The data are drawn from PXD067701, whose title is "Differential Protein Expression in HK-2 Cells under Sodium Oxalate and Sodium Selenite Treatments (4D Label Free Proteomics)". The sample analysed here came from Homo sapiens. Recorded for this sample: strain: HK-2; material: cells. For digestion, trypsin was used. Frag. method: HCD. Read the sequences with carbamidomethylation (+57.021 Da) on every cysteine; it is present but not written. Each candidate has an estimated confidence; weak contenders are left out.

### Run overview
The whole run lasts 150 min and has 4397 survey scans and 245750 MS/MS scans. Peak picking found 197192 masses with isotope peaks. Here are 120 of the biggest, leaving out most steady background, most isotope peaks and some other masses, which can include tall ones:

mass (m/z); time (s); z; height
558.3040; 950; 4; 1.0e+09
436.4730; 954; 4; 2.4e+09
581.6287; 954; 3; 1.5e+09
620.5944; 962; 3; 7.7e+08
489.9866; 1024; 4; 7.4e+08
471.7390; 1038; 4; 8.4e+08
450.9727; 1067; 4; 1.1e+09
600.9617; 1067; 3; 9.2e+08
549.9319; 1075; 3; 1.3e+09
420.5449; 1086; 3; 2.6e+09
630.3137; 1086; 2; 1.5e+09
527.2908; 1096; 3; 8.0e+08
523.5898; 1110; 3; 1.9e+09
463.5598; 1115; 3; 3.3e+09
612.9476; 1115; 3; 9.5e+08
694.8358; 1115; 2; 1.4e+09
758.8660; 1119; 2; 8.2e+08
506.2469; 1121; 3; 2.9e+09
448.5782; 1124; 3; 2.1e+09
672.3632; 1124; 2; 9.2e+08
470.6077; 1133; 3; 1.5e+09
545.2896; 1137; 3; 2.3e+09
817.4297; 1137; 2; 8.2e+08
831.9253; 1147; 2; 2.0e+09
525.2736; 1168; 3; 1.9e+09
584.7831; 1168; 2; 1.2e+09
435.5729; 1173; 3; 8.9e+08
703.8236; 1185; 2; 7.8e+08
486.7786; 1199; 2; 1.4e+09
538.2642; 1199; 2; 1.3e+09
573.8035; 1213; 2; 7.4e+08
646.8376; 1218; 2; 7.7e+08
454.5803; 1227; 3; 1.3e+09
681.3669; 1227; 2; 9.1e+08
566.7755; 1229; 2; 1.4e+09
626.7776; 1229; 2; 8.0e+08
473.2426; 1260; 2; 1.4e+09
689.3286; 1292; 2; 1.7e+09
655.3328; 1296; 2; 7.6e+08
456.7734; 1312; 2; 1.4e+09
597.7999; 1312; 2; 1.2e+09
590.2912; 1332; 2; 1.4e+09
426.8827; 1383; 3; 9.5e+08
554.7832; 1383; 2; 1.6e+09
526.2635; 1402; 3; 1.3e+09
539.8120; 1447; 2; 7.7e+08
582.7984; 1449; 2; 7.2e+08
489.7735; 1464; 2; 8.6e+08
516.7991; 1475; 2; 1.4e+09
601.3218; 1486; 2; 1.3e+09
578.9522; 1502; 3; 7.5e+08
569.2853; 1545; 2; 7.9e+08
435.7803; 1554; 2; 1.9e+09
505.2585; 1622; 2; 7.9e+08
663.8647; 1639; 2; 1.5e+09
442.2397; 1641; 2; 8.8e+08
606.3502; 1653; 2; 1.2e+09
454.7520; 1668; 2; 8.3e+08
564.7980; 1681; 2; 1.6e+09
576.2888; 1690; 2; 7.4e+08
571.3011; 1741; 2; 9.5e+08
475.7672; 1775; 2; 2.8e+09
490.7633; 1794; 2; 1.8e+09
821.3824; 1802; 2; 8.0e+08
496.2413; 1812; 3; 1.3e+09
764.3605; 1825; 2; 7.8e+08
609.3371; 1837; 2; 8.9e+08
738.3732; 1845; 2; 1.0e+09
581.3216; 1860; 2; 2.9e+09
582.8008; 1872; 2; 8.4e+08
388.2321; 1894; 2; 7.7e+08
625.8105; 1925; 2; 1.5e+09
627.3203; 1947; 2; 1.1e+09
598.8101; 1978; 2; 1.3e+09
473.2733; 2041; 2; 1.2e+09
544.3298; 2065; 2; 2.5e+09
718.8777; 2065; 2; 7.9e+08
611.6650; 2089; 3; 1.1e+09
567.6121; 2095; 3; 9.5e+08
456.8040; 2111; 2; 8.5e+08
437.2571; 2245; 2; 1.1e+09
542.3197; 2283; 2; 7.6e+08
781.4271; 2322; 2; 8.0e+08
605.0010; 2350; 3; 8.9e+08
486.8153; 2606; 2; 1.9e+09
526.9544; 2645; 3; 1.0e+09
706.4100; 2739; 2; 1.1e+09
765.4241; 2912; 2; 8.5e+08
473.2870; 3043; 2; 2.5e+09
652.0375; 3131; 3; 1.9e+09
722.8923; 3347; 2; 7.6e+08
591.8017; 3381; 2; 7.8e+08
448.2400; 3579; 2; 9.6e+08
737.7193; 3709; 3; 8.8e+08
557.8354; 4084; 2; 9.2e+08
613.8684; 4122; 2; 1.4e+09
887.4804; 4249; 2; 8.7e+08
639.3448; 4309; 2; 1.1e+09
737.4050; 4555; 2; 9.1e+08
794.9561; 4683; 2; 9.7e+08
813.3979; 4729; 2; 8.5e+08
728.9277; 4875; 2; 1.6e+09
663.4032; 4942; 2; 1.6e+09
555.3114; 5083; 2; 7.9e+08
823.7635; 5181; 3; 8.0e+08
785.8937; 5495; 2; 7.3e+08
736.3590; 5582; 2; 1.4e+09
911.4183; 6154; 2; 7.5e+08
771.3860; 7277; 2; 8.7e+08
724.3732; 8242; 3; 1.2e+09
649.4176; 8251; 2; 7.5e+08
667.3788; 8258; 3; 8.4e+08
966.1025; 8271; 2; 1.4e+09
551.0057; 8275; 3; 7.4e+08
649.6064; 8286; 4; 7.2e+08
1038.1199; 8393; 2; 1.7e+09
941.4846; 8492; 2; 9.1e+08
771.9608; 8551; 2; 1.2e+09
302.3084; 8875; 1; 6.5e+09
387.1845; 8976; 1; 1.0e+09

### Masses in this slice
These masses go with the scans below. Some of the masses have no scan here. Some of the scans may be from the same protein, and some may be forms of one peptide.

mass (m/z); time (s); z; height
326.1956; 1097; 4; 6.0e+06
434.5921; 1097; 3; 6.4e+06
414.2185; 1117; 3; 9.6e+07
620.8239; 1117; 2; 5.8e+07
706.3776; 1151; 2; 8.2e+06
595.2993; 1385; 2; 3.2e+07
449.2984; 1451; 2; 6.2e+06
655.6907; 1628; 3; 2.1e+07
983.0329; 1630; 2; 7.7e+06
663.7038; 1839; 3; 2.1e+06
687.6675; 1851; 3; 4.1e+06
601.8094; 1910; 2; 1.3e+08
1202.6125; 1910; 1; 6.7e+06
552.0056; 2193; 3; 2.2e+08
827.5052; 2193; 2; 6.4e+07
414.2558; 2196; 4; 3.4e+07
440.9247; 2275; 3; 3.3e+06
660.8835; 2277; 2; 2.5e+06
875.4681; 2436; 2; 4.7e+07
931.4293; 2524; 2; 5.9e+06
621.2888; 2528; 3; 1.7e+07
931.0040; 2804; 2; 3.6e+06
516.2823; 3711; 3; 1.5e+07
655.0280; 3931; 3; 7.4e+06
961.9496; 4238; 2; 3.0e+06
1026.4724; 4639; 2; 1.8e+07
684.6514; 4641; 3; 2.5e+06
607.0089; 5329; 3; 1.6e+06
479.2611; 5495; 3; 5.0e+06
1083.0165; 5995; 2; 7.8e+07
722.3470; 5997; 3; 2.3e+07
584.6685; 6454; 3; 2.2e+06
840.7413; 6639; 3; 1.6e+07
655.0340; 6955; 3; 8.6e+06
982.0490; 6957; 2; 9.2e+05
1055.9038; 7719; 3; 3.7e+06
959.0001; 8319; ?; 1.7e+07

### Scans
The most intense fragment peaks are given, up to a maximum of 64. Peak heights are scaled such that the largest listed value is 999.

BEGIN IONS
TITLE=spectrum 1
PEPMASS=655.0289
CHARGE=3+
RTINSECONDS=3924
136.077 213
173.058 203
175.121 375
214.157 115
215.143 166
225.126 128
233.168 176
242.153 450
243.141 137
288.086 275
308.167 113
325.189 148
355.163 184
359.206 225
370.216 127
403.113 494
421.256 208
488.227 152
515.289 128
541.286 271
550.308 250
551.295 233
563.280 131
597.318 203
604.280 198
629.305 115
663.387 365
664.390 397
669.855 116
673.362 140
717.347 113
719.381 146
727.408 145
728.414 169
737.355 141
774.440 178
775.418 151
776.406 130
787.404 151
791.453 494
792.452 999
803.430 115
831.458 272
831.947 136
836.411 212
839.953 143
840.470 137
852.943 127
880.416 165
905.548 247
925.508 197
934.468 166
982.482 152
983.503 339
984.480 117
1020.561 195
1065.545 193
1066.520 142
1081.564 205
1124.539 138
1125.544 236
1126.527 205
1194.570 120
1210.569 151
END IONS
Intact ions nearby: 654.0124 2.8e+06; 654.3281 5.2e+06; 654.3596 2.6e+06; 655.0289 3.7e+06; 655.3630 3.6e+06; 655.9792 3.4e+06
Possible peptides: no confident match

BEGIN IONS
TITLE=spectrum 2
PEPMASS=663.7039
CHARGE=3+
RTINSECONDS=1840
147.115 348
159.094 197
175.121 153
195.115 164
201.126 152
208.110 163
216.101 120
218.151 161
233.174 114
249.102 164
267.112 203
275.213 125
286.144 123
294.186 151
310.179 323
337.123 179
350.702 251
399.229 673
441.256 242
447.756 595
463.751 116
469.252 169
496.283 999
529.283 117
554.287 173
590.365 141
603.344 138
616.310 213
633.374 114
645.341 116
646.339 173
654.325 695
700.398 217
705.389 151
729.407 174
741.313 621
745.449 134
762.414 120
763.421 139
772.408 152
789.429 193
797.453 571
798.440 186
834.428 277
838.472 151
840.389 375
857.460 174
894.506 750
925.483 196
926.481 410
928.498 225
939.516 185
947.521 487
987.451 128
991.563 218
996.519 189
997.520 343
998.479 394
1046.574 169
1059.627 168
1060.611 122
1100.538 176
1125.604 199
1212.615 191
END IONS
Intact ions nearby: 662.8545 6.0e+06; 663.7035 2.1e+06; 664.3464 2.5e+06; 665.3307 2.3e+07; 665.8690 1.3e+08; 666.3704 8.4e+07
Possible peptides:
1. STMKPVQK[Carbamyl]VLEDSDLKK | doubtful, 35%
2. other | leaning, 65%
From: Endoplasmic reticulum chaperone BiP (HSPA5, P11021), if the peptide is right
Interpreted peaks: 147.115 (y1), 216.101 (b4-NH3++), 275.213 (y2), 463.751 (b8-NH3++), 590.365 (y5), 705.389 (y6), 772.408 (b7), 834.428 (y7), 925.483 (b8-H2O), 926.481 (b8-NH3), 947.521 (y8), 1046.574 (y9)

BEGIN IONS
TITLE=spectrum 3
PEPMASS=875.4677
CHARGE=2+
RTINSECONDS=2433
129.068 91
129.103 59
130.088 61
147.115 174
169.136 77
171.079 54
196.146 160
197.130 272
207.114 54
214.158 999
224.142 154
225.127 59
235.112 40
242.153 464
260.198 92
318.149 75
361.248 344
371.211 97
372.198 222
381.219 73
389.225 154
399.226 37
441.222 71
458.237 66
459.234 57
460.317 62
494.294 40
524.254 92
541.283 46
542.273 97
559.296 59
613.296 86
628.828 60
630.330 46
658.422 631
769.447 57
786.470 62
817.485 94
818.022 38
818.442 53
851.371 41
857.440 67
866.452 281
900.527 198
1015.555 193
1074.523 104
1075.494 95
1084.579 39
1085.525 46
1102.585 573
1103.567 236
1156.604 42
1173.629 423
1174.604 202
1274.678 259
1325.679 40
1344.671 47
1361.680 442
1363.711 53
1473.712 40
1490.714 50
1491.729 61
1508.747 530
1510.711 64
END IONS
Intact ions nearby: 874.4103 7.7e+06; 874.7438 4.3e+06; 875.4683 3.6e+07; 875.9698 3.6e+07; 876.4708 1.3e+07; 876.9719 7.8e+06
Possible peptides:
1. QIFSTASDNQPTVTIK | confident, 99%
From: Endoplasmic reticulum chaperone BiP (HSPA5, P11021)
Interpreted peaks: 129.103 (y1-H2O), 130.088 (y1-NH3), 147.115 (y1), 207.114 (int FS-CO), 214.158 (a2), 224.142 (b2-H2O), 225.127 (b2-NH3), 235.112 (int FS), 242.153 (b2), 260.198 (y2), 361.248 (y3), 371.211 (b3-H2O), 372.198 (b3-NH3), 389.225 (b3), 399.226 (int PTVT), 458.237 (b4-H2O), 459.234 (b4-NH3), 460.317 (y4), 559.296 (b5-H2O), 628.828 (y12-H2O++), 630.330 (b6-H2O), 658.422 (y6), 769.447 (y7-NH3), 786.470 (y7), 866.452 (parent-H2O++), 900.527 (y8), 1015.555 (y9), 1075.494 (b10-NH3), 1084.579 (y10-H2O), 1102.585 (y10), 1156.604 (y11-NH3), 1173.629 (y11), 1274.678 (y12), 1344.671 (y13-NH3), 1361.680 (y13), 1473.712 (b14-NH3), 1490.714 (b14), 1491.729 (y14-NH3), 1508.747 (y14)

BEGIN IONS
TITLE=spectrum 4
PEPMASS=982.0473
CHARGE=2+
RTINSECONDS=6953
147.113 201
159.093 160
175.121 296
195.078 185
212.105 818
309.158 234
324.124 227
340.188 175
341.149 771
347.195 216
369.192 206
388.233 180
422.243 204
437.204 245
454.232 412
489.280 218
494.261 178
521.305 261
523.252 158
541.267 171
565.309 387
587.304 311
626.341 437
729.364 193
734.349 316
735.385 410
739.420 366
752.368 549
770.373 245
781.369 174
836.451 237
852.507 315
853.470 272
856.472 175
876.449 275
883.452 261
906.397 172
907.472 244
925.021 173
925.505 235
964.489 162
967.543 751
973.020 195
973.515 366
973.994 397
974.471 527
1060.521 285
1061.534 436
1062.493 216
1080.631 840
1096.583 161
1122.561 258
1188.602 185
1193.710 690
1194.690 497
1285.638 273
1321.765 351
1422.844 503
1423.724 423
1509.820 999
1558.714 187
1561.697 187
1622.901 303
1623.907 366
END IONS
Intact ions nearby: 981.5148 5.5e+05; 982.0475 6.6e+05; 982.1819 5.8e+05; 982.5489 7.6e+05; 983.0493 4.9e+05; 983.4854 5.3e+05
Possible peptides:
1. NPELSTQLIDIIHTAAAR | confident, 99%
From: Testis-expressed protein 10 (TEX10, Q9NXF1)
Interpreted peaks: 175.121 (y1), 195.078 (b2-NH3), 212.105 (b2), 324.124 (b3-NH3), 340.188 (int PEL), 341.149 (b3), 388.233 (y4), 437.204 (b4-NH3), 454.232 (b4), 489.280 (y5), 523.252 (b5-H2O), 541.267 (b5), 626.341 (y6), 739.420 (y7), 752.368 (b7-H2O), 770.373 (b7), 852.507 (y8), 883.452 (b8), 925.021 (y17++), 967.543 (y9), 973.515 (parent-NH3++), 1080.631 (y10), 1193.710 (y11), 1321.765 (y12)

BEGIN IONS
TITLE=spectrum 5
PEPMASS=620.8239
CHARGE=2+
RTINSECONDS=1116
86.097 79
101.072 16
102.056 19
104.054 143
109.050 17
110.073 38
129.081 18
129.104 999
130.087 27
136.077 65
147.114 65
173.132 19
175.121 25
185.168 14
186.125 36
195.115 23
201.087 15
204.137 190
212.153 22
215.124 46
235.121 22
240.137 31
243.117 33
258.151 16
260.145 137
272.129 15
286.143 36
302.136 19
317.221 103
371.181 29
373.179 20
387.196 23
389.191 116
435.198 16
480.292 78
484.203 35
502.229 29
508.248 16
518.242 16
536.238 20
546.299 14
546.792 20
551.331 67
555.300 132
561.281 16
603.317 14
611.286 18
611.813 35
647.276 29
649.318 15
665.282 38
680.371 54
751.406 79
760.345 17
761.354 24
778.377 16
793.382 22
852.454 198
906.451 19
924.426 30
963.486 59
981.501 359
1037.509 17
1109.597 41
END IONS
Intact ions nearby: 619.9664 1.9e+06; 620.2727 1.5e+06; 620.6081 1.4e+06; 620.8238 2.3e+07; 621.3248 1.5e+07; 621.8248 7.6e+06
Possible peptides:
1. MKETAEAYLGK | confident, 99%
From: Endoplasmic reticulum chaperone BiP (HSPA5, P11021)
Interpreted peaks: 86.097 (imm L/I), 102.056 (imm E), 104.054 (imm M), 129.104 (y1-H2O), 130.087 (y1-NH3), 136.077 (imm Y), 147.114 (y1), 186.125 (y2-H2O), 201.087 (int AE), 204.137 (y2), 243.117 (b2-NH3), 260.145 (b2), 272.129 (int AEA), 302.136 (int ETA), 317.221 (y3), 371.181 (b3-H2O), 373.179 (int TAEA), 389.191 (b3), 480.292 (y4), 546.299 (y10-H2O++), 546.792 (y10-NH3++), 551.331 (y5), 555.300 (y10++), 561.281 (b5), 611.813 (parent-H2O++), 680.371 (y6), 751.406 (y7), 761.354 (b7), 852.454 (y8), 924.426 (b8), 963.486 (y9-H2O), 981.501 (y9), 1037.509 (b9), 1109.597 (y10)

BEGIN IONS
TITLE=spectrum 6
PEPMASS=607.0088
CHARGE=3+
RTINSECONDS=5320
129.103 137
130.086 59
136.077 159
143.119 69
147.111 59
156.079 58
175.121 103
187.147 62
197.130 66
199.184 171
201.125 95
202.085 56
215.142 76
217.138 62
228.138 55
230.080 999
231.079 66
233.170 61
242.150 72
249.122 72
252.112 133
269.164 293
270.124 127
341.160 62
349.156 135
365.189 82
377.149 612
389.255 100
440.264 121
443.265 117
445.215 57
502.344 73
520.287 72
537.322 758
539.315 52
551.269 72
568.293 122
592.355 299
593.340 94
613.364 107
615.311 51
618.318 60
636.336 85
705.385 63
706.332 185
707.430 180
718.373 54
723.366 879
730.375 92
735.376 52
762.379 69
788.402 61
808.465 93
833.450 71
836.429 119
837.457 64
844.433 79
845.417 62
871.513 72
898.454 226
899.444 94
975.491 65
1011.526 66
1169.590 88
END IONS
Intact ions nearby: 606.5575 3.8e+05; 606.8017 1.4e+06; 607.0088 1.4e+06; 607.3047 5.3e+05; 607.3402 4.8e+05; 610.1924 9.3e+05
Possible peptides:
1. NHLLGTFDLTGIPPAPR | confident, 99%
From: Endoplasmic reticulum chaperone BiP (HSPA5, P11021)
Interpreted peaks: 175.121 (y1), 252.112 (b2), 269.164 (y5++), 365.189 (b3), 440.264 (y4), 520.287 (y5-NH3), 537.322 (y5), 636.336 (b6), 707.430 (y7), 730.375 (b14-NH3++), 808.465 (y8), 898.454 (b8), 1011.526 (b9), 1169.590 (b11)

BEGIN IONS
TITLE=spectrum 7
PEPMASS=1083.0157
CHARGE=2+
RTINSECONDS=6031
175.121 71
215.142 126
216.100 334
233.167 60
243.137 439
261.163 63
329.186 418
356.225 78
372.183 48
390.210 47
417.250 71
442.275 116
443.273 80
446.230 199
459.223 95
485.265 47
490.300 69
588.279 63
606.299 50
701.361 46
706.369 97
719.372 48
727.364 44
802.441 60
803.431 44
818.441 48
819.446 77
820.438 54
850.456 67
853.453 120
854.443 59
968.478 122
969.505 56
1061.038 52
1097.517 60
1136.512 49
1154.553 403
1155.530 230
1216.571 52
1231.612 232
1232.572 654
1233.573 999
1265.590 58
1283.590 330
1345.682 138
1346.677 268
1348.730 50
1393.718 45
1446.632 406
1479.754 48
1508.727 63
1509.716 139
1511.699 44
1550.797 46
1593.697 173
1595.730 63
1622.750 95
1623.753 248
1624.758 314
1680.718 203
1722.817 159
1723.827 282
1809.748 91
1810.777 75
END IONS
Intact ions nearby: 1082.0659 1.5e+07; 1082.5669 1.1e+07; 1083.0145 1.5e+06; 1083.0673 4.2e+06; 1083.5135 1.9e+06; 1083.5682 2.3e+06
Possible peptides:
1. IEIESFYEGEDFSETLTR | confident, 99%
From: Endoplasmic reticulum chaperone BiP (HSPA5, P11021)
Interpreted peaks: 175.121 (y1), 215.142 (a2), 243.137 (b2), 356.225 (b3), 372.183 (int EIE), 485.265 (b4), 490.300 (y4), 701.361 (b6-H2O), 706.369 (y6), 719.372 (b6), 853.453 (y7), 968.478 (y8), 1097.517 (y9), 1136.512 (y10-H2O), 1154.553 (y10), 1265.590 (y11-H2O), 1283.590 (y11), 1446.632 (y12), 1593.697 (y13), 1680.718 (y14), 1809.748 (y15)

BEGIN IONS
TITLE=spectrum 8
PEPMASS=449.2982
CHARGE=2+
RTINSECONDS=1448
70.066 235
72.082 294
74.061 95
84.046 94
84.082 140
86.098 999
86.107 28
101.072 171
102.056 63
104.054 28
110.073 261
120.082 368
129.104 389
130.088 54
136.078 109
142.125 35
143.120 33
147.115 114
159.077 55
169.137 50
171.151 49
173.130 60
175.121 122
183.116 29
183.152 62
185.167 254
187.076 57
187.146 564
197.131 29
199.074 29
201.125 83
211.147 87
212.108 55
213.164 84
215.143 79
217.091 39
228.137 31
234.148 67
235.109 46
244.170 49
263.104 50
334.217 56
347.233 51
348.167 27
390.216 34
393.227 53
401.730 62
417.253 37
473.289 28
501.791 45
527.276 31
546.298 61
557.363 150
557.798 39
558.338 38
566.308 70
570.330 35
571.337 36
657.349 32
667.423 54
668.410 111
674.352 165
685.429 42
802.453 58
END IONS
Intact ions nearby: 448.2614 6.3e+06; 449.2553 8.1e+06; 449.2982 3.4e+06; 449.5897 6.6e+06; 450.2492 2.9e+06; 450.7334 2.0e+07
Possible peptides:
1. IVQPIISK | leaning, 75%
2. other | doubtful, 25%
From: Endoplasmic reticulum chaperone BiP (HSPA5, P11021), if the peptide is right
Interpreted peaks: 70.066 (imm P), 72.082 (imm V), 84.046 (imm Q-NH3), 84.082 (imm K-NH3), 86.098 (imm L/I), 101.072 (imm Q), 129.104 (y1-H2O), 130.088 (y1-NH3), 147.115 (y1), 185.167 (a2), 213.164 (b2), 234.148 (y2), 334.217 (y6-H2O++), 347.233 (y3), 557.363 (y5), 667.423 (y6-H2O), 668.410 (y6-NH3), 685.429 (y6)

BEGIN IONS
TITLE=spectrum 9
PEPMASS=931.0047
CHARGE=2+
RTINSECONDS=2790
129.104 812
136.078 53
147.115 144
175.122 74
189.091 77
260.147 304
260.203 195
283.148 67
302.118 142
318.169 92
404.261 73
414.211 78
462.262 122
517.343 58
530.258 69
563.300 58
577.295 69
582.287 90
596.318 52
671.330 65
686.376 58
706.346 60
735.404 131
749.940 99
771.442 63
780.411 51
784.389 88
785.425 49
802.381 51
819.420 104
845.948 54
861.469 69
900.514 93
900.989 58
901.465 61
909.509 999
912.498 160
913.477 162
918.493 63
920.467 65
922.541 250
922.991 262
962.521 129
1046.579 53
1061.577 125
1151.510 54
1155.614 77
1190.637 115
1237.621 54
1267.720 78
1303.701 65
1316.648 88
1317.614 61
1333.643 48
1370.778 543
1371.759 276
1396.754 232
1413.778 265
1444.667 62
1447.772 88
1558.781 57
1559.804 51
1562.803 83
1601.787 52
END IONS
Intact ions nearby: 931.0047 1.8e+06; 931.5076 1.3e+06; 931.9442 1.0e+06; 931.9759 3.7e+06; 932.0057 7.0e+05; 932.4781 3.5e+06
Possible peptides:
1. STMK[Carbamyl]PVQKVLEDSDLK | doubtful, 30%
2. STMKPVQK[Carbamyl]VLEDSDLK | doubtful, 5%
3. other | leaning, 65%
The fragments leave the site open.
From: Endoplasmic reticulum chaperone BiP (HSPA5, P11021), if the peptide is right
Interpreted peaks for the leading candidate: 129.104 (y1-H2O), 147.115 (y1), 189.091 (b2), 260.203 (y2), 302.118 (b3-H2O), 462.262 (y4), 577.295 (y5), 771.442 (y13++), 819.420 (y7), 901.465 (y8-NH3), 918.493 (y8), 1046.579 (y9), 1370.778 (y12)

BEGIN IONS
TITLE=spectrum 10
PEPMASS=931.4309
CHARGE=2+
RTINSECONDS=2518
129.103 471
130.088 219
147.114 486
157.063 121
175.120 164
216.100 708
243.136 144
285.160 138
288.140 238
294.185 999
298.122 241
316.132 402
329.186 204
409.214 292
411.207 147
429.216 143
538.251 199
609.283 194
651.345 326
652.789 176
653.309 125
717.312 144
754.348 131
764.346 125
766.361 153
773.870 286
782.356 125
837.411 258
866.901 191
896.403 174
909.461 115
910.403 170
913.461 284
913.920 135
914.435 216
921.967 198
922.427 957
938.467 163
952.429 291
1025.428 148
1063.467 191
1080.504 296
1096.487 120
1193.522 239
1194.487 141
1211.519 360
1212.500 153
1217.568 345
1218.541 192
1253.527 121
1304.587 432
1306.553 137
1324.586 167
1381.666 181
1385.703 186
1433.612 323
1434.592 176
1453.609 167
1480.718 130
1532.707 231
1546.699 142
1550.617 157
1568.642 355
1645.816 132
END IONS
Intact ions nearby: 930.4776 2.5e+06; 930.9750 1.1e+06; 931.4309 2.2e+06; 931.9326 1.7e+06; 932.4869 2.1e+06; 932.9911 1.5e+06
Possible peptides:
1. EWLESHQDADIEDFK | confident, 99%
From: Endoplasmic reticulum chaperone BiP (HSPA5, P11021)
Interpreted peaks: 129.103 (y1-H2O), 130.088 (y1-NH3), 147.114 (y1), 243.136 (int LE), 288.140 (a2), 294.185 (y2), 298.122 (b2-H2O), 316.132 (b2), 409.214 (y3), 411.207 (b3-H2O), 429.216 (b3), 538.251 (y4), 609.283 (y10++), 651.345 (y5), 652.789 (y11++), 717.312 (y12++), 764.346 (b6-H2O), 766.361 (y6), 773.870 (y13++), 782.356 (b6), 837.411 (y7), 866.901 (y14++), 910.403 (b7), 922.427 (parent-H2O++), 952.429 (y8), 1025.428 (b8), 1063.467 (y9-NH3), 1080.504 (y9), 1096.487 (b9), 1194.487 (b10-NH3), 1211.519 (b10), 1217.568 (y10), 1304.587 (y11), 1306.553 (b11-H2O), 1324.586 (b11), 1433.612 (y12), 1453.609 (b12), 1546.699 (y13), 1550.617 (b13-H2O), 1568.642 (b13)

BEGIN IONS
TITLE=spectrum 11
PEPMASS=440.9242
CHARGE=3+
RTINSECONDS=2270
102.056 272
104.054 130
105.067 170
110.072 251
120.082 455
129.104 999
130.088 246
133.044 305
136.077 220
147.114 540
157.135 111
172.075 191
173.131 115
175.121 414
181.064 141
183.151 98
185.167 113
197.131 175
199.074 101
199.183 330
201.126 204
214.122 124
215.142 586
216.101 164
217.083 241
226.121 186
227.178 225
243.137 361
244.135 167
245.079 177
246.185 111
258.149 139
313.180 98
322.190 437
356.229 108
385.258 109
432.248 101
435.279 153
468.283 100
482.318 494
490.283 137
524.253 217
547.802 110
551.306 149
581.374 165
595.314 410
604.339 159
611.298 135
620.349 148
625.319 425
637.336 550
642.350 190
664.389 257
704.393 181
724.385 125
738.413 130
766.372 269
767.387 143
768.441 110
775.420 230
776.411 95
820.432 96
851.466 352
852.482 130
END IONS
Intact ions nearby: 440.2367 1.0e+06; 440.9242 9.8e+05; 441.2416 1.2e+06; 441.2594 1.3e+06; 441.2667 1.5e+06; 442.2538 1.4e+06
Possible peptides:
1. ILDKFTEEVVK | confident, 99%
From: 4-trimethylaminobutyraldehyde dehydrogenase (ALDH9A1, P49189)
Interpreted peaks: 102.056 (imm E), 120.082 (imm F), 129.104 (y1-H2O), 130.088 (y1-NH3), 147.114 (y1), 173.131 (y3++), 199.183 (a2), 227.178 (b2), 246.185 (y2), 490.283 (y8++), 547.802 (y9++), 604.339 (y10++), 704.393 (y6), 851.466 (y7)

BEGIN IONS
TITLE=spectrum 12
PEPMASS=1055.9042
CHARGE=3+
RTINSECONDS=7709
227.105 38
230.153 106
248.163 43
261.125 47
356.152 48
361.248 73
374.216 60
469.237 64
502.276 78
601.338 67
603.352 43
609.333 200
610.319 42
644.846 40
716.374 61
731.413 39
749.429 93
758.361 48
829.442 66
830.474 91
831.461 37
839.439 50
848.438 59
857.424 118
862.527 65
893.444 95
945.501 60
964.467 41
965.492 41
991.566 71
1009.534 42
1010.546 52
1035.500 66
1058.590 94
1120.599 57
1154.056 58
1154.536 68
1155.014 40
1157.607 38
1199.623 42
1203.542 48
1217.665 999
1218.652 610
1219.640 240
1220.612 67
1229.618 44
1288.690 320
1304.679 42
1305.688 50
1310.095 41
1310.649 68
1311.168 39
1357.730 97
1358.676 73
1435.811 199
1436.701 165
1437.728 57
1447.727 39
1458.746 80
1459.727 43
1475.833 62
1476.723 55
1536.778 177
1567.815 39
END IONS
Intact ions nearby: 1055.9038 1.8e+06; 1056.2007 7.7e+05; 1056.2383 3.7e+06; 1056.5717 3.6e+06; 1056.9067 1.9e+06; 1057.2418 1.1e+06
Possible peptides: no confident match

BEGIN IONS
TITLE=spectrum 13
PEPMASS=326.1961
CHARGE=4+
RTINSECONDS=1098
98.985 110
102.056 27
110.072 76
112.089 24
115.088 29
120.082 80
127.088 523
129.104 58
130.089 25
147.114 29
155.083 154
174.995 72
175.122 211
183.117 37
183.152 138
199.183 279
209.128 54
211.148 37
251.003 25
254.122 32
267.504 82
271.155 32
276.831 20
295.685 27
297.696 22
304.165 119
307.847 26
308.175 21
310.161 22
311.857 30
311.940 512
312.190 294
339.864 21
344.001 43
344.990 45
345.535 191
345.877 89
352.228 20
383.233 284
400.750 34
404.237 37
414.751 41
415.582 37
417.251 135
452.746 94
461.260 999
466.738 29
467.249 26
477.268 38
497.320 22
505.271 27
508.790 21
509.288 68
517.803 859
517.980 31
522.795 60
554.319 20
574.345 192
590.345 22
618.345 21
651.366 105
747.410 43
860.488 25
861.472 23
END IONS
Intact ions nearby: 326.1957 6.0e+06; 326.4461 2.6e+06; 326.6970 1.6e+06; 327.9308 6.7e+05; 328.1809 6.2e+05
Possible peptides:
1. GPLINRPHLER | confident, 99%
From: 4-trimethylaminobutyraldehyde dehydrogenase (ALDH9A1, P49189)
Interpreted peaks: 102.056 (imm E), 110.072 (imm H), 112.089 (imm R-NH3), 127.088 (a2), 155.083 (b2), 175.122 (y1), 183.152 (int PL-CO), 209.128 (y3++), 211.148 (int PL), 271.155 (int NR), 304.165 (y2), 311.940 (y10++++), 312.190 (y10++++ 13C), 345.535 (y8+++), 383.233 (y9+++), 404.237 (y6++), 415.582 (y10+++), 417.251 (y3), 452.746 (y7-NH3++), 461.260 (y7++), 505.271 (int NRPH), 509.288 (y8-NH3++), 517.803 (y8++), 574.345 (y9++), 651.366 (y5)

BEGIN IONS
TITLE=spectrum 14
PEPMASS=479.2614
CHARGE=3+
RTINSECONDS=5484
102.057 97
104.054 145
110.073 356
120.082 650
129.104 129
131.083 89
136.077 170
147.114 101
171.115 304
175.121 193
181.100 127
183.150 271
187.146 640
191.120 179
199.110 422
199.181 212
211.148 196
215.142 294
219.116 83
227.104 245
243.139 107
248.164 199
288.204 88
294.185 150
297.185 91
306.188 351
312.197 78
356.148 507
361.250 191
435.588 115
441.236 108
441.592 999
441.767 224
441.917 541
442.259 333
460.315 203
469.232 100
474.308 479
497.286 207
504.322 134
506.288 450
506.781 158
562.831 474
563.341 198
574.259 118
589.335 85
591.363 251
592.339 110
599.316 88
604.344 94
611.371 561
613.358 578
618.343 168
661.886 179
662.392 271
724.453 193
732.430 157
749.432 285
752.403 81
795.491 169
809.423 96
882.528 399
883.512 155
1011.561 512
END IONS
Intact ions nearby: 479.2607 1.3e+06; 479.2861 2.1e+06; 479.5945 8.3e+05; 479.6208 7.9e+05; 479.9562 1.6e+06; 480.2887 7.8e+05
Possible peptides:
1. FAPEEISAMVLTK | confident, 99%
From: Endoplasmic reticulum chaperone BiP (HSPA5, P11021)
Interpreted peaks: 102.057 (imm E), 104.054 (imm M), 120.082 (imm F), 129.104 (y1-H2O), 147.114 (y1), 191.120 (a2), 219.116 (b2), 248.164 (y2), 361.250 (y3), 460.315 (y4), 574.259 (b5), 591.363 (y5), 749.432 (y7)

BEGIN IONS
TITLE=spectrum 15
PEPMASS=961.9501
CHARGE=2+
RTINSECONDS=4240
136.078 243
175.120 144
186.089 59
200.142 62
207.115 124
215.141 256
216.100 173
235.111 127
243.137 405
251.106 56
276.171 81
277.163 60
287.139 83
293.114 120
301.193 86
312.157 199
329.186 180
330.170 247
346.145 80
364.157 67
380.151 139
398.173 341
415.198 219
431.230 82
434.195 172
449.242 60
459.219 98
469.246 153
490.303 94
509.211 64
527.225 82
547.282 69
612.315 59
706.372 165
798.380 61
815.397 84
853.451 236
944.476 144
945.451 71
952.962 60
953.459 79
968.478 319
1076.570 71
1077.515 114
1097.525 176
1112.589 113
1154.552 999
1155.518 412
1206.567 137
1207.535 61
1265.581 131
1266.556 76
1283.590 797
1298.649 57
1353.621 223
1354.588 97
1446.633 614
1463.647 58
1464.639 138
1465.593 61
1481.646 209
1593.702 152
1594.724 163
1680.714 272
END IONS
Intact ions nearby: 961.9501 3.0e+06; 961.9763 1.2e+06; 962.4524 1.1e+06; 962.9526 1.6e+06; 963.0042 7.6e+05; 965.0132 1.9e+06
Compared with scan 7, this peptide measures about 242.13 Da lighter. Recurring here: scan 7's y1, y4, y6, y7, y8, y9, y10 and y11.
Possible peptides:
1. IESFYEGEDFSETLTR | confident, 99%
From: Endoplasmic reticulum chaperone BiP (HSPA5, P11021)
Interpreted peaks: 136.078 (imm Y), 175.120 (y1), 207.115 (int SF-CO), 215.141 (a2), 235.111 (int SF), 243.137 (b2), 276.171 (y2), 293.114 (int YE), 312.157 (b3-H2O), 330.170 (b3), 398.173 (int SFY), 490.303 (y4), 706.372 (y6), 853.451 (y7), 968.478 (y8), 1097.525 (y9), 1154.552 (y10), 1265.581 (y11-H2O), 1266.556 (y11-NH3), 1283.590 (y11)

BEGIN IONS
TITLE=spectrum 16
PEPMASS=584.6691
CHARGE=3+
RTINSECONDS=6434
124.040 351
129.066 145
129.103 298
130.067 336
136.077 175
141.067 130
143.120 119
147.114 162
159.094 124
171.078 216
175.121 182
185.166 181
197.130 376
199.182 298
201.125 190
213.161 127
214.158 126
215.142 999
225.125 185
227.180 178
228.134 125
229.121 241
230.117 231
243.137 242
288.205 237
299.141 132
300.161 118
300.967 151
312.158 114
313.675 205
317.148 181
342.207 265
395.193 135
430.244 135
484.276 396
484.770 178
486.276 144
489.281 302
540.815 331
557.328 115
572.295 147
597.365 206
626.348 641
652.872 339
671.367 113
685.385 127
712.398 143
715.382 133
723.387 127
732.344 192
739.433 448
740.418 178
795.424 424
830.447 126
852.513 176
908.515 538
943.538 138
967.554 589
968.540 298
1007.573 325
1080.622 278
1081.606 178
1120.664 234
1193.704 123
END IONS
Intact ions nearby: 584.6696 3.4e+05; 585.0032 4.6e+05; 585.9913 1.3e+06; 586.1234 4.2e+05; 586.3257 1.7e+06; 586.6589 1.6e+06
Against scan 4, this peptide measures about 211.09 Da lighter. The peaks in common include that scan's y1, y5, y6, y7, y8, y9, y10 and y11. Shifted by that mass: that scan's b4 to 243.137 (b2 here).
Possible peptides:
1. ELSTQLIDIIHTAAAR | confident, 99%
From: Testis-expressed protein 10 (TEX10, Q9NXF1)
Interpreted peaks: 175.121 (y1), 215.142 (a2), 225.125 (b2-H2O), 243.137 (b2), 299.141 (int STQ-H2O), 312.158 (b3-H2O), 313.675 (y6++), 317.148 (int STQ), 342.207 (int LID), 484.276 (y9++), 489.281 (y5), 540.815 (y10++), 597.365 (y11++), 626.348 (y6), 652.872 (y12-NH3++), 739.433 (y7), 852.513 (y8), 967.554 (y9), 1080.622 (y10), 1193.704 (y11)

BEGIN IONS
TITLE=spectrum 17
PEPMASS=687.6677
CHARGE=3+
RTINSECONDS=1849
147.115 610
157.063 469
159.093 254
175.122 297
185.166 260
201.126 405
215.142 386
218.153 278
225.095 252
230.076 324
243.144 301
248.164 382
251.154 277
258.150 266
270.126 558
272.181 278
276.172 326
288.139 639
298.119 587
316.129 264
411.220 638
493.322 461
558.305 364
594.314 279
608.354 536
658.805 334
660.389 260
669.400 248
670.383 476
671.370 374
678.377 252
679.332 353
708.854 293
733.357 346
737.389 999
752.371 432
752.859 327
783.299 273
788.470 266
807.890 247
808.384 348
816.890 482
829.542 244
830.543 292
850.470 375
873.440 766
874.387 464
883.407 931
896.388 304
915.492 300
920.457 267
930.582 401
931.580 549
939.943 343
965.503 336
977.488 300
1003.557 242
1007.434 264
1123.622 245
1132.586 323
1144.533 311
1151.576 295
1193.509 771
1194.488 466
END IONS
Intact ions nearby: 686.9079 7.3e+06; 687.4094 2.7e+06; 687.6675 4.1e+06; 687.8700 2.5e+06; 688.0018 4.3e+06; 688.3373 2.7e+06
Against scan 10, this peptide measures about 199.13 Da heavier. Recurring here: that scan's b2 and y1. Moved by the same mass: that scan's y2 to 493.322 (y4 here), y3 to 608.354 (y5 here), y4 to 737.389 (y6 here), y5 to 850.470 (y7 here), y6 to 965.503 (y8 here).
Possible peptides:
1. EWLESHQDADIEDFKAK | confident, 99%
From: Endoplasmic reticulum chaperone BiP (HSPA5, P11021)
Interpreted peaks: 147.115 (y1), 159.093 (imm W), 201.126 (y2-NH3), 218.153 (y2), 288.139 (a2), 298.119 (b2-H2O), 316.129 (b2), 493.322 (y4), 608.354 (y5), 708.854 (y12++), 737.389 (y6), 752.371 (y13++), 807.890 (y14-H2O++), 808.384 (y14-NH3++), 816.890 (y14++), 850.470 (y7), 873.440 (y15++), 965.503 (y8), 1007.434 (b8-H2O), 1151.576 (y10), 1193.509 (b10-H2O), 1194.488 (b10-NH3)

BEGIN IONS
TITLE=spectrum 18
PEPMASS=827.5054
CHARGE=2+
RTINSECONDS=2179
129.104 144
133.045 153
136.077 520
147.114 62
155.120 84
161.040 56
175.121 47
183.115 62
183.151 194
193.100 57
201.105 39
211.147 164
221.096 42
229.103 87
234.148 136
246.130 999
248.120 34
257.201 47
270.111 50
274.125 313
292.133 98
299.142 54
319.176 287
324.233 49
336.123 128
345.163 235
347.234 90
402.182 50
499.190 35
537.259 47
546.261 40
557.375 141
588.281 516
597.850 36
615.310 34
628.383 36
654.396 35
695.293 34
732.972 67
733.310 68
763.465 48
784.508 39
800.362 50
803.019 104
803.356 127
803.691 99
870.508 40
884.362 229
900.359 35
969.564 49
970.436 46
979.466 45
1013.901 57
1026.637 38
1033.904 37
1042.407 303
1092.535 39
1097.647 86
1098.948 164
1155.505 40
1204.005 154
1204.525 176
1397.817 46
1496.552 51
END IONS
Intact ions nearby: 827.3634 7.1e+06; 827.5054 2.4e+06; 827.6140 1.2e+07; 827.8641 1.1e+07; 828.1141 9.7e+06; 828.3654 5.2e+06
Possible peptides:
1. KKELEEIVQPIISK | fairly confident, 90%
From: Endoplasmic reticulum chaperone BiP (HSPA5, P11021)
Interpreted peaks: 129.104 (y1-H2O), 147.114 (y1), 234.148 (y2), 257.201 (b2), 347.234 (y3), 557.375 (y5), 597.850 (b10++), 628.383 (b5), 654.396 (b11++), 763.465 (y13++), 784.508 (y7), 870.508 (b7), 969.564 (b8), 1026.637 (y9), 1097.647 (b9), 1397.817 (y12)

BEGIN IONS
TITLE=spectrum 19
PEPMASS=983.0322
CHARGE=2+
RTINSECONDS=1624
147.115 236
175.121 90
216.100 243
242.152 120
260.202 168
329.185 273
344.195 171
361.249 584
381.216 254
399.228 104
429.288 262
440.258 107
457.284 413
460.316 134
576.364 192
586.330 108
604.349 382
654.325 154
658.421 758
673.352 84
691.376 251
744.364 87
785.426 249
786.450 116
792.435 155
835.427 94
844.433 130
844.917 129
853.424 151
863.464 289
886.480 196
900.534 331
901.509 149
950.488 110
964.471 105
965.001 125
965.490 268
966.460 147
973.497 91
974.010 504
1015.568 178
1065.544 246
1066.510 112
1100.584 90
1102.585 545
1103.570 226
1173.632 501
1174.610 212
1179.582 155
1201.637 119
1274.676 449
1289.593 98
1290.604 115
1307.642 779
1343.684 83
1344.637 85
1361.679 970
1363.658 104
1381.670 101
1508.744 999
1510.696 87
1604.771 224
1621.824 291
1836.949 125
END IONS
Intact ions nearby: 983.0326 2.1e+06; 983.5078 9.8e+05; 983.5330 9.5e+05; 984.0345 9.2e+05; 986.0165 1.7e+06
Relative to scan 3, this peptide measures about 215.13 Da heavier. Recurring here: that scan's y6, y8, y9, y10, y11, y12, y13 and y14. Shifted by that mass: scan 3's b2 to 457.284 (b4 here), b3 to 604.349 (b5 here).
Possible peptides:
1. KSQIFSTASDNQPTVTIK | confident, 99%
From: Endoplasmic reticulum chaperone BiP (HSPA5, P11021)
Interpreted peaks: 147.115 (y1), 216.100 (int SQ), 242.152 (int QI), 260.202 (y2), 329.185 (int SQI), 344.195 (b3), 361.249 (y3), 399.228 (int PTVT), 429.288 (a4), 440.258 (b4-NH3), 457.284 (b4), 460.316 (y4), 586.330 (b5-H2O), 604.349 (b5), 654.325 (b12++), 658.421 (y6), 691.376 (b6), 744.364 (b14-H2O++), 792.435 (b7), 844.433 (b16-H2O++), 844.917 (b16-NH3++), 853.424 (b16++), 863.464 (b8), 900.534 (y8), 950.488 (b9), 974.010 (parent-H2O++), 1015.568 (y9), 1065.544 (b10), 1102.585 (y10), 1173.632 (y11), 1179.582 (b11), 1274.676 (y12), 1289.593 (b12-H2O), 1290.604 (b12-NH3), 1307.642 (b12), 1343.684 (y13-H2O), 1361.679 (y13), 1508.744 (y14), 1604.771 (b15), 1621.824 (y15), 1836.949 (y17)

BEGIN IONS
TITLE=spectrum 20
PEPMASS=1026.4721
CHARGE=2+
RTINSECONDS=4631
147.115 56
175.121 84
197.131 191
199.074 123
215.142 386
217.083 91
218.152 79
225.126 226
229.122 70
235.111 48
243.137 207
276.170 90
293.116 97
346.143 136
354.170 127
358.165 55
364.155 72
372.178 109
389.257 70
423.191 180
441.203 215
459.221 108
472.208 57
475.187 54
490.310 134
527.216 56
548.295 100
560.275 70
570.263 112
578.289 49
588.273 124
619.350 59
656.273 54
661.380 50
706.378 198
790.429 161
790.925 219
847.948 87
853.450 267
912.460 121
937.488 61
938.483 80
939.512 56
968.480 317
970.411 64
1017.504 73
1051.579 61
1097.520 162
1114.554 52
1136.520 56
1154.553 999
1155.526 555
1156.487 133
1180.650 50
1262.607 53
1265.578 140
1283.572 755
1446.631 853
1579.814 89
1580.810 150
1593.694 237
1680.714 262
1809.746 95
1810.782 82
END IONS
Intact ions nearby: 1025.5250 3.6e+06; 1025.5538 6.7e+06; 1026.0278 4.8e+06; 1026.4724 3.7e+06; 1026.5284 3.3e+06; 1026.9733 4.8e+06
Against scan 7, this peptide measures about 113.09 Da lighter. Shared peaks include scan 7's y8, y9, y10, y11, y12, y13, y14 and y15. Shifted by that mass: that scan's b3 to 243.137 (b2 here), b4 to 372.178 (b3 here).
Possible peptides:
1. EIESFYEGEDFSETLTR | confident, 99%
From: Endoplasmic reticulum chaperone BiP (HSPA5, P11021)
Interpreted peaks: 175.121 (y1), 199.074 (int ES-H2O), 215.142 (a2), 217.083 (int ES), 225.126 (b2-H2O), 235.111 (int SF), 243.137 (b2), 276.170 (y2), 293.116 (int YE), 346.143 (int ESF-H2O), 354.170 (b3-H2O), 364.155 (int ESF), 372.178 (b3), 389.257 (y3), 441.203 (b4-H2O), 459.221 (b4), 490.310 (y4), 527.216 (int ESFY), 588.273 (b5-H2O), 619.350 (y5), 706.378 (y6), 853.450 (y7), 968.480 (y8), 1097.520 (y9), 1136.520 (y10-H2O), 1154.553 (y10), 1265.578 (y11-H2O), 1283.572 (y11), 1446.631 (y12), 1593.694 (y13), 1680.714 (y14), 1809.746 (y15)

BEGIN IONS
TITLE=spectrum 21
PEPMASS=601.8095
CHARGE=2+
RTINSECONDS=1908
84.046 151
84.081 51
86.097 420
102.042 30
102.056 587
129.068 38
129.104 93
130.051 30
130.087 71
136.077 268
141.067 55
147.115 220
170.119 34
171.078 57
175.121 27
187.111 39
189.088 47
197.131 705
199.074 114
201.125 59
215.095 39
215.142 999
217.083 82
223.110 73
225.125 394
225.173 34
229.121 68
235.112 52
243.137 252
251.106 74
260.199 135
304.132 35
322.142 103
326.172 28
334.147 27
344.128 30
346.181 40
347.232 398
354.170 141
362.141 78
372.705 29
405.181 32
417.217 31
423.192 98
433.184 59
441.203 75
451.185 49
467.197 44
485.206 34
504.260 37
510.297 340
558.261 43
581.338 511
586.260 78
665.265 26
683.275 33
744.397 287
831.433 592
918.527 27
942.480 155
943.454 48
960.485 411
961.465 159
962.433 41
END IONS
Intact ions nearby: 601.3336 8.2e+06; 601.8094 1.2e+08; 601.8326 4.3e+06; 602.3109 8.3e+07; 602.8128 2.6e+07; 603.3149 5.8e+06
Possible peptides:
1. ELESYAYSLK | confident, 99%
From: Endoplasmic reticulum chaperone BiP (HSPA5, P11021)
Interpreted peaks: 84.046 (imm E-H2O), 84.081 (imm K-NH3), 86.097 (imm L/I), 102.056 (a1), 129.104 (y1-H2O), 130.087 (y1-NH3), 136.077 (imm Y), 147.115 (y1), 189.088 (int ES-CO), 199.074 (int ES-H2O), 201.125 (int SL), 215.142 (a2), 217.083 (int ES), 223.110 (int SY-CO), 225.125 (b2-H2O), 235.112 (int YA), 243.137 (b2), 251.106 (int SY), 260.199 (y2), 304.132 (int SYA-H2O), 322.142 (int SYA), 347.232 (y3), 354.170 (b3-H2O), 372.705 (y6++), 441.203 (b4-H2O), 451.185 (int ESYA), 485.206 (int SYAY), 510.297 (y4), 581.338 (y5), 744.397 (y6), 831.433 (y7), 943.454 (y8-NH3), 960.485 (y8)

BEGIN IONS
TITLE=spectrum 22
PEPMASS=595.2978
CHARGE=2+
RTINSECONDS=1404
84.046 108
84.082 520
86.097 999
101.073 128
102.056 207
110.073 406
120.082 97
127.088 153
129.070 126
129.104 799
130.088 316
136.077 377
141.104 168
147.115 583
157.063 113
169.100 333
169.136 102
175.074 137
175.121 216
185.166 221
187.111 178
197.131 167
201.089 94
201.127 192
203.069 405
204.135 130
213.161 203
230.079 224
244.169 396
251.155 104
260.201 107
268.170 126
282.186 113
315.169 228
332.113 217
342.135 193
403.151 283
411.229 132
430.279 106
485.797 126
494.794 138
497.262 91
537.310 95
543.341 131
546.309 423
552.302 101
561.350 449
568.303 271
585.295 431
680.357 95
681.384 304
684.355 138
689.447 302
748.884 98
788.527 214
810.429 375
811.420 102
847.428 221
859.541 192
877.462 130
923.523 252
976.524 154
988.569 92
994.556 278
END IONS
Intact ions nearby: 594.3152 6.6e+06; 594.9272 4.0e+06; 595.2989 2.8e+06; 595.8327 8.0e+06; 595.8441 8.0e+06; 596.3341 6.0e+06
Possible peptides:
1. GGDIYVPEDPK | confident, 99%
From: 4-trimethylaminobutyraldehyde dehydrogenase (ALDH9A1, P49189)
Interpreted peaks: 84.046 (imm E-H2O), 84.082 (imm K-NH3), 86.097 (imm L/I), 102.056 (imm E), 129.104 (y1-H2O), 130.088 (y1-NH3), 136.077 (imm Y), 147.115 (y1), 230.079 (b3), 244.169 (y2), 342.135 (int PED), 585.295 (y5), 847.428 (y7)

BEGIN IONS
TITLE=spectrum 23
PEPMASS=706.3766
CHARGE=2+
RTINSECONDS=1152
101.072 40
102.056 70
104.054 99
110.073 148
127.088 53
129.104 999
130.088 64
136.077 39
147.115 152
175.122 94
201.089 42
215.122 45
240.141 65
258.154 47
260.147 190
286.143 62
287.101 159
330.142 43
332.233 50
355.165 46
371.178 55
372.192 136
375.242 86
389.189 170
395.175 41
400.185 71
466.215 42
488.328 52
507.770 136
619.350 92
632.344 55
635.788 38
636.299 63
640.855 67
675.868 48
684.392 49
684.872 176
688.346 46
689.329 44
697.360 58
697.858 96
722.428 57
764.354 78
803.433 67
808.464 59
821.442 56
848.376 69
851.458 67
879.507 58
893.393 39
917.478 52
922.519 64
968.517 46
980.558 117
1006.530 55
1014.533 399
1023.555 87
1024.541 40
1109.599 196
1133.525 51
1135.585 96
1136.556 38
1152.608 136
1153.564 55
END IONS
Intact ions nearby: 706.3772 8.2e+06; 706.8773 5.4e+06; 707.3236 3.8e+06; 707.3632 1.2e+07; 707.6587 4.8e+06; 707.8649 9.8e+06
Compared with scan 5, this peptide measures about 171.11 Da heavier. Recurring here: that scan's b2, b3 and y1. Moved by the same mass: that scan's y2 to 375.242 (y3 here), y3 to 488.328 (y4 here), y5 to 722.428 (y6 here), y7 to 922.519 (y8 here), y8 to 1023.555 (y9 here).
Possible peptides:
1. MKETAEAYLGK[Carbamyl]K | leaning, 75%
2. other | doubtful, 25%
From: Endoplasmic reticulum chaperone BiP (HSPA5, P11021), if the peptide is right
Interpreted peaks: 102.056 (imm E), 104.054 (imm M), 129.104 (y1-H2O), 130.088 (y1-NH3), 136.077 (imm Y), 147.115 (y1), 260.147 (b2), 371.178 (b3-H2O), 375.242 (y3), 389.189 (b3), 488.328 (y4), 632.344 (y11-NH3++), 640.855 (y11++), 697.360 (parent-H2O++), 697.858 (parent-NH3++), 722.428 (y6), 922.519 (y8), 1006.530 (y9-NH3), 1023.555 (y9), 1135.585 (y10-NH3), 1152.608 (y10)

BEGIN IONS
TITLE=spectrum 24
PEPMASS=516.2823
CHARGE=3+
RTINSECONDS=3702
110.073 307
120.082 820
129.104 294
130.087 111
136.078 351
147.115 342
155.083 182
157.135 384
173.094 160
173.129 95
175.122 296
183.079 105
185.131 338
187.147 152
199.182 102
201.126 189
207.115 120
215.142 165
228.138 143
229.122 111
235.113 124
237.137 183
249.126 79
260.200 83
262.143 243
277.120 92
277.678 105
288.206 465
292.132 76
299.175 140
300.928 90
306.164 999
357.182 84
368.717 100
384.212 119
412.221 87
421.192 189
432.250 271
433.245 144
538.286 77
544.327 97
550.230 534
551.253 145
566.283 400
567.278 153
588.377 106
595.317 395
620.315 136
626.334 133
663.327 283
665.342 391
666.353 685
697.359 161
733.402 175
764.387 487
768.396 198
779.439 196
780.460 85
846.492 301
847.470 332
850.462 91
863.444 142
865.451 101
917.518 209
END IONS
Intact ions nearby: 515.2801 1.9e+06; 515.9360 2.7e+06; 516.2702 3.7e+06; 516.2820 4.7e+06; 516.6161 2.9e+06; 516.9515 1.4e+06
Possible peptides:
1. INEPTAAALAYGLDK | tentative, 50%
2. INEPTAAAIAYGLDK | tentative, 50%
The sequence fits with Ile and with Leu.
From: Endoplasmic reticulum chaperone BiP (HSPA5, P11021) (or a close relative)
Interpreted peaks for the leading candidate: 129.104 (y1-H2O), 130.087 (y1-NH3), 136.078 (imm Y), 147.115 (y1), 228.138 (b2), 262.143 (y2), 292.132 (int AYG), 357.182 (b3), 412.221 (int PTAAA), 432.250 (y4), 595.317 (y5), 666.353 (y6), 697.359 (b7), 768.396 (b8), 779.439 (y7)

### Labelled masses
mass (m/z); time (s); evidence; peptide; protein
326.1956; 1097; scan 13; GPLINRPHLER; ALDH9A1
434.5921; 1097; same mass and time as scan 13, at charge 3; GPLINRPHLER; ALDH9A1
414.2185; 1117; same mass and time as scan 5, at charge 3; MKETAEAYLGK; HSPA5
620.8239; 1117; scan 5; MKETAEAYLGK; HSPA5
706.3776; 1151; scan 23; MKETAEAYLGK[Carbamyl]K (uncertain); HSPA5, if the peptide is right
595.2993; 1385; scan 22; GGDIYVPEDPK; ALDH9A1
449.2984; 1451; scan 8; IVQPIISK (uncertain); HSPA5, if the peptide is right
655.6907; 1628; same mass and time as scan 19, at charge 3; KSQIFSTASDNQPTVTIK; HSPA5
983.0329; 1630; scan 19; KSQIFSTASDNQPTVTIK; HSPA5
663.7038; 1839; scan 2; STMKPVQK[Carbamyl]VLEDSDLKK (only a guess); HSPA5, if the peptide is right
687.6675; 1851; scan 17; EWLESHQDADIEDFKAK; HSPA5
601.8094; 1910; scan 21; ELESYAYSLK; HSPA5
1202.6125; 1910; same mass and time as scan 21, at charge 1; ELESYAYSLK; HSPA5
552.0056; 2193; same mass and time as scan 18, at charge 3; KKELEEIVQPIISK; HSPA5
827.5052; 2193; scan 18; KKELEEIVQPIISK; HSPA5
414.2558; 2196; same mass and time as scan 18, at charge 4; KKELEEIVQPIISK; HSPA5
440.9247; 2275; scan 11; ILDKFTEEVVK; ALDH9A1
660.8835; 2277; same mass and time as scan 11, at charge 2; ILDKFTEEVVK; ALDH9A1
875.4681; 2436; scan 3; QIFSTASDNQPTVTIK; HSPA5
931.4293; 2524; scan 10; EWLESHQDADIEDFK; HSPA5
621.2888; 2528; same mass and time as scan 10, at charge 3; EWLESHQDADIEDFK; HSPA5
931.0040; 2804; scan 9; STMK[Carbamyl]PVQKVLEDSDLK (only a guess); HSPA5, if the peptide is right
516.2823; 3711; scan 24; INEPTAAALAYGLDK (I or L uncertain); HSPA5 (or a close relative)
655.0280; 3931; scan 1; unlabelled; -
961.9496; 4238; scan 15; IESFYEGEDFSETLTR; HSPA5
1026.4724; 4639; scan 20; EIESFYEGEDFSETLTR; HSPA5
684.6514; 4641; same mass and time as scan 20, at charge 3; EIESFYEGEDFSETLTR; HSPA5
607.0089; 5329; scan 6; NHLLGTFDLTGIPPAPR; HSPA5
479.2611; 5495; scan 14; FAPEEISAMVLTK; HSPA5
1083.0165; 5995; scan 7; IEIESFYEGEDFSETLTR; HSPA5
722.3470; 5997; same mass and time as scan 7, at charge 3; IEIESFYEGEDFSETLTR; HSPA5
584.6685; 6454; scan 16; ELSTQLIDIIHTAAAR; TEX10
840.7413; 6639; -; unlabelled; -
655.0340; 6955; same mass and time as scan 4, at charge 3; NPELSTQLIDIIHTAAAR; TEX10
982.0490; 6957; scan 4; NPELSTQLIDIIHTAAAR; TEX10
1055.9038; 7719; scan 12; unlabelled; -
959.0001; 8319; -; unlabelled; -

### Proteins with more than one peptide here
- Scans 3, 5, 6, 7, 10, 14, 15, 17, 18, 19, 20, 21 and 24: 13 peptides of Endoplasmic reticulum chaperone BiP (HSPA5, P11021). These scans cover residues 140-163, 199-213, 307-324, 447-464, 476-492, 564-573 and 603-633 of its 654 residues. 1 of the peptides could also come from a close relative. Scans 2, 8, 9 and 23 may belong here too.
- Scans 4 and 16: 2 peptides of Testis-expressed protein 10 (TEX10, Q9NXF1). These scans cover residues 566-583 of its 929 residues.
- Scans 11, 13 and 22: 3 peptides of 4-trimethylaminobutyraldehyde dehydrogenase (ALDH9A1, P49189). These scans cover residues 300-310, 328-338 and 356-366 of its 494 residues.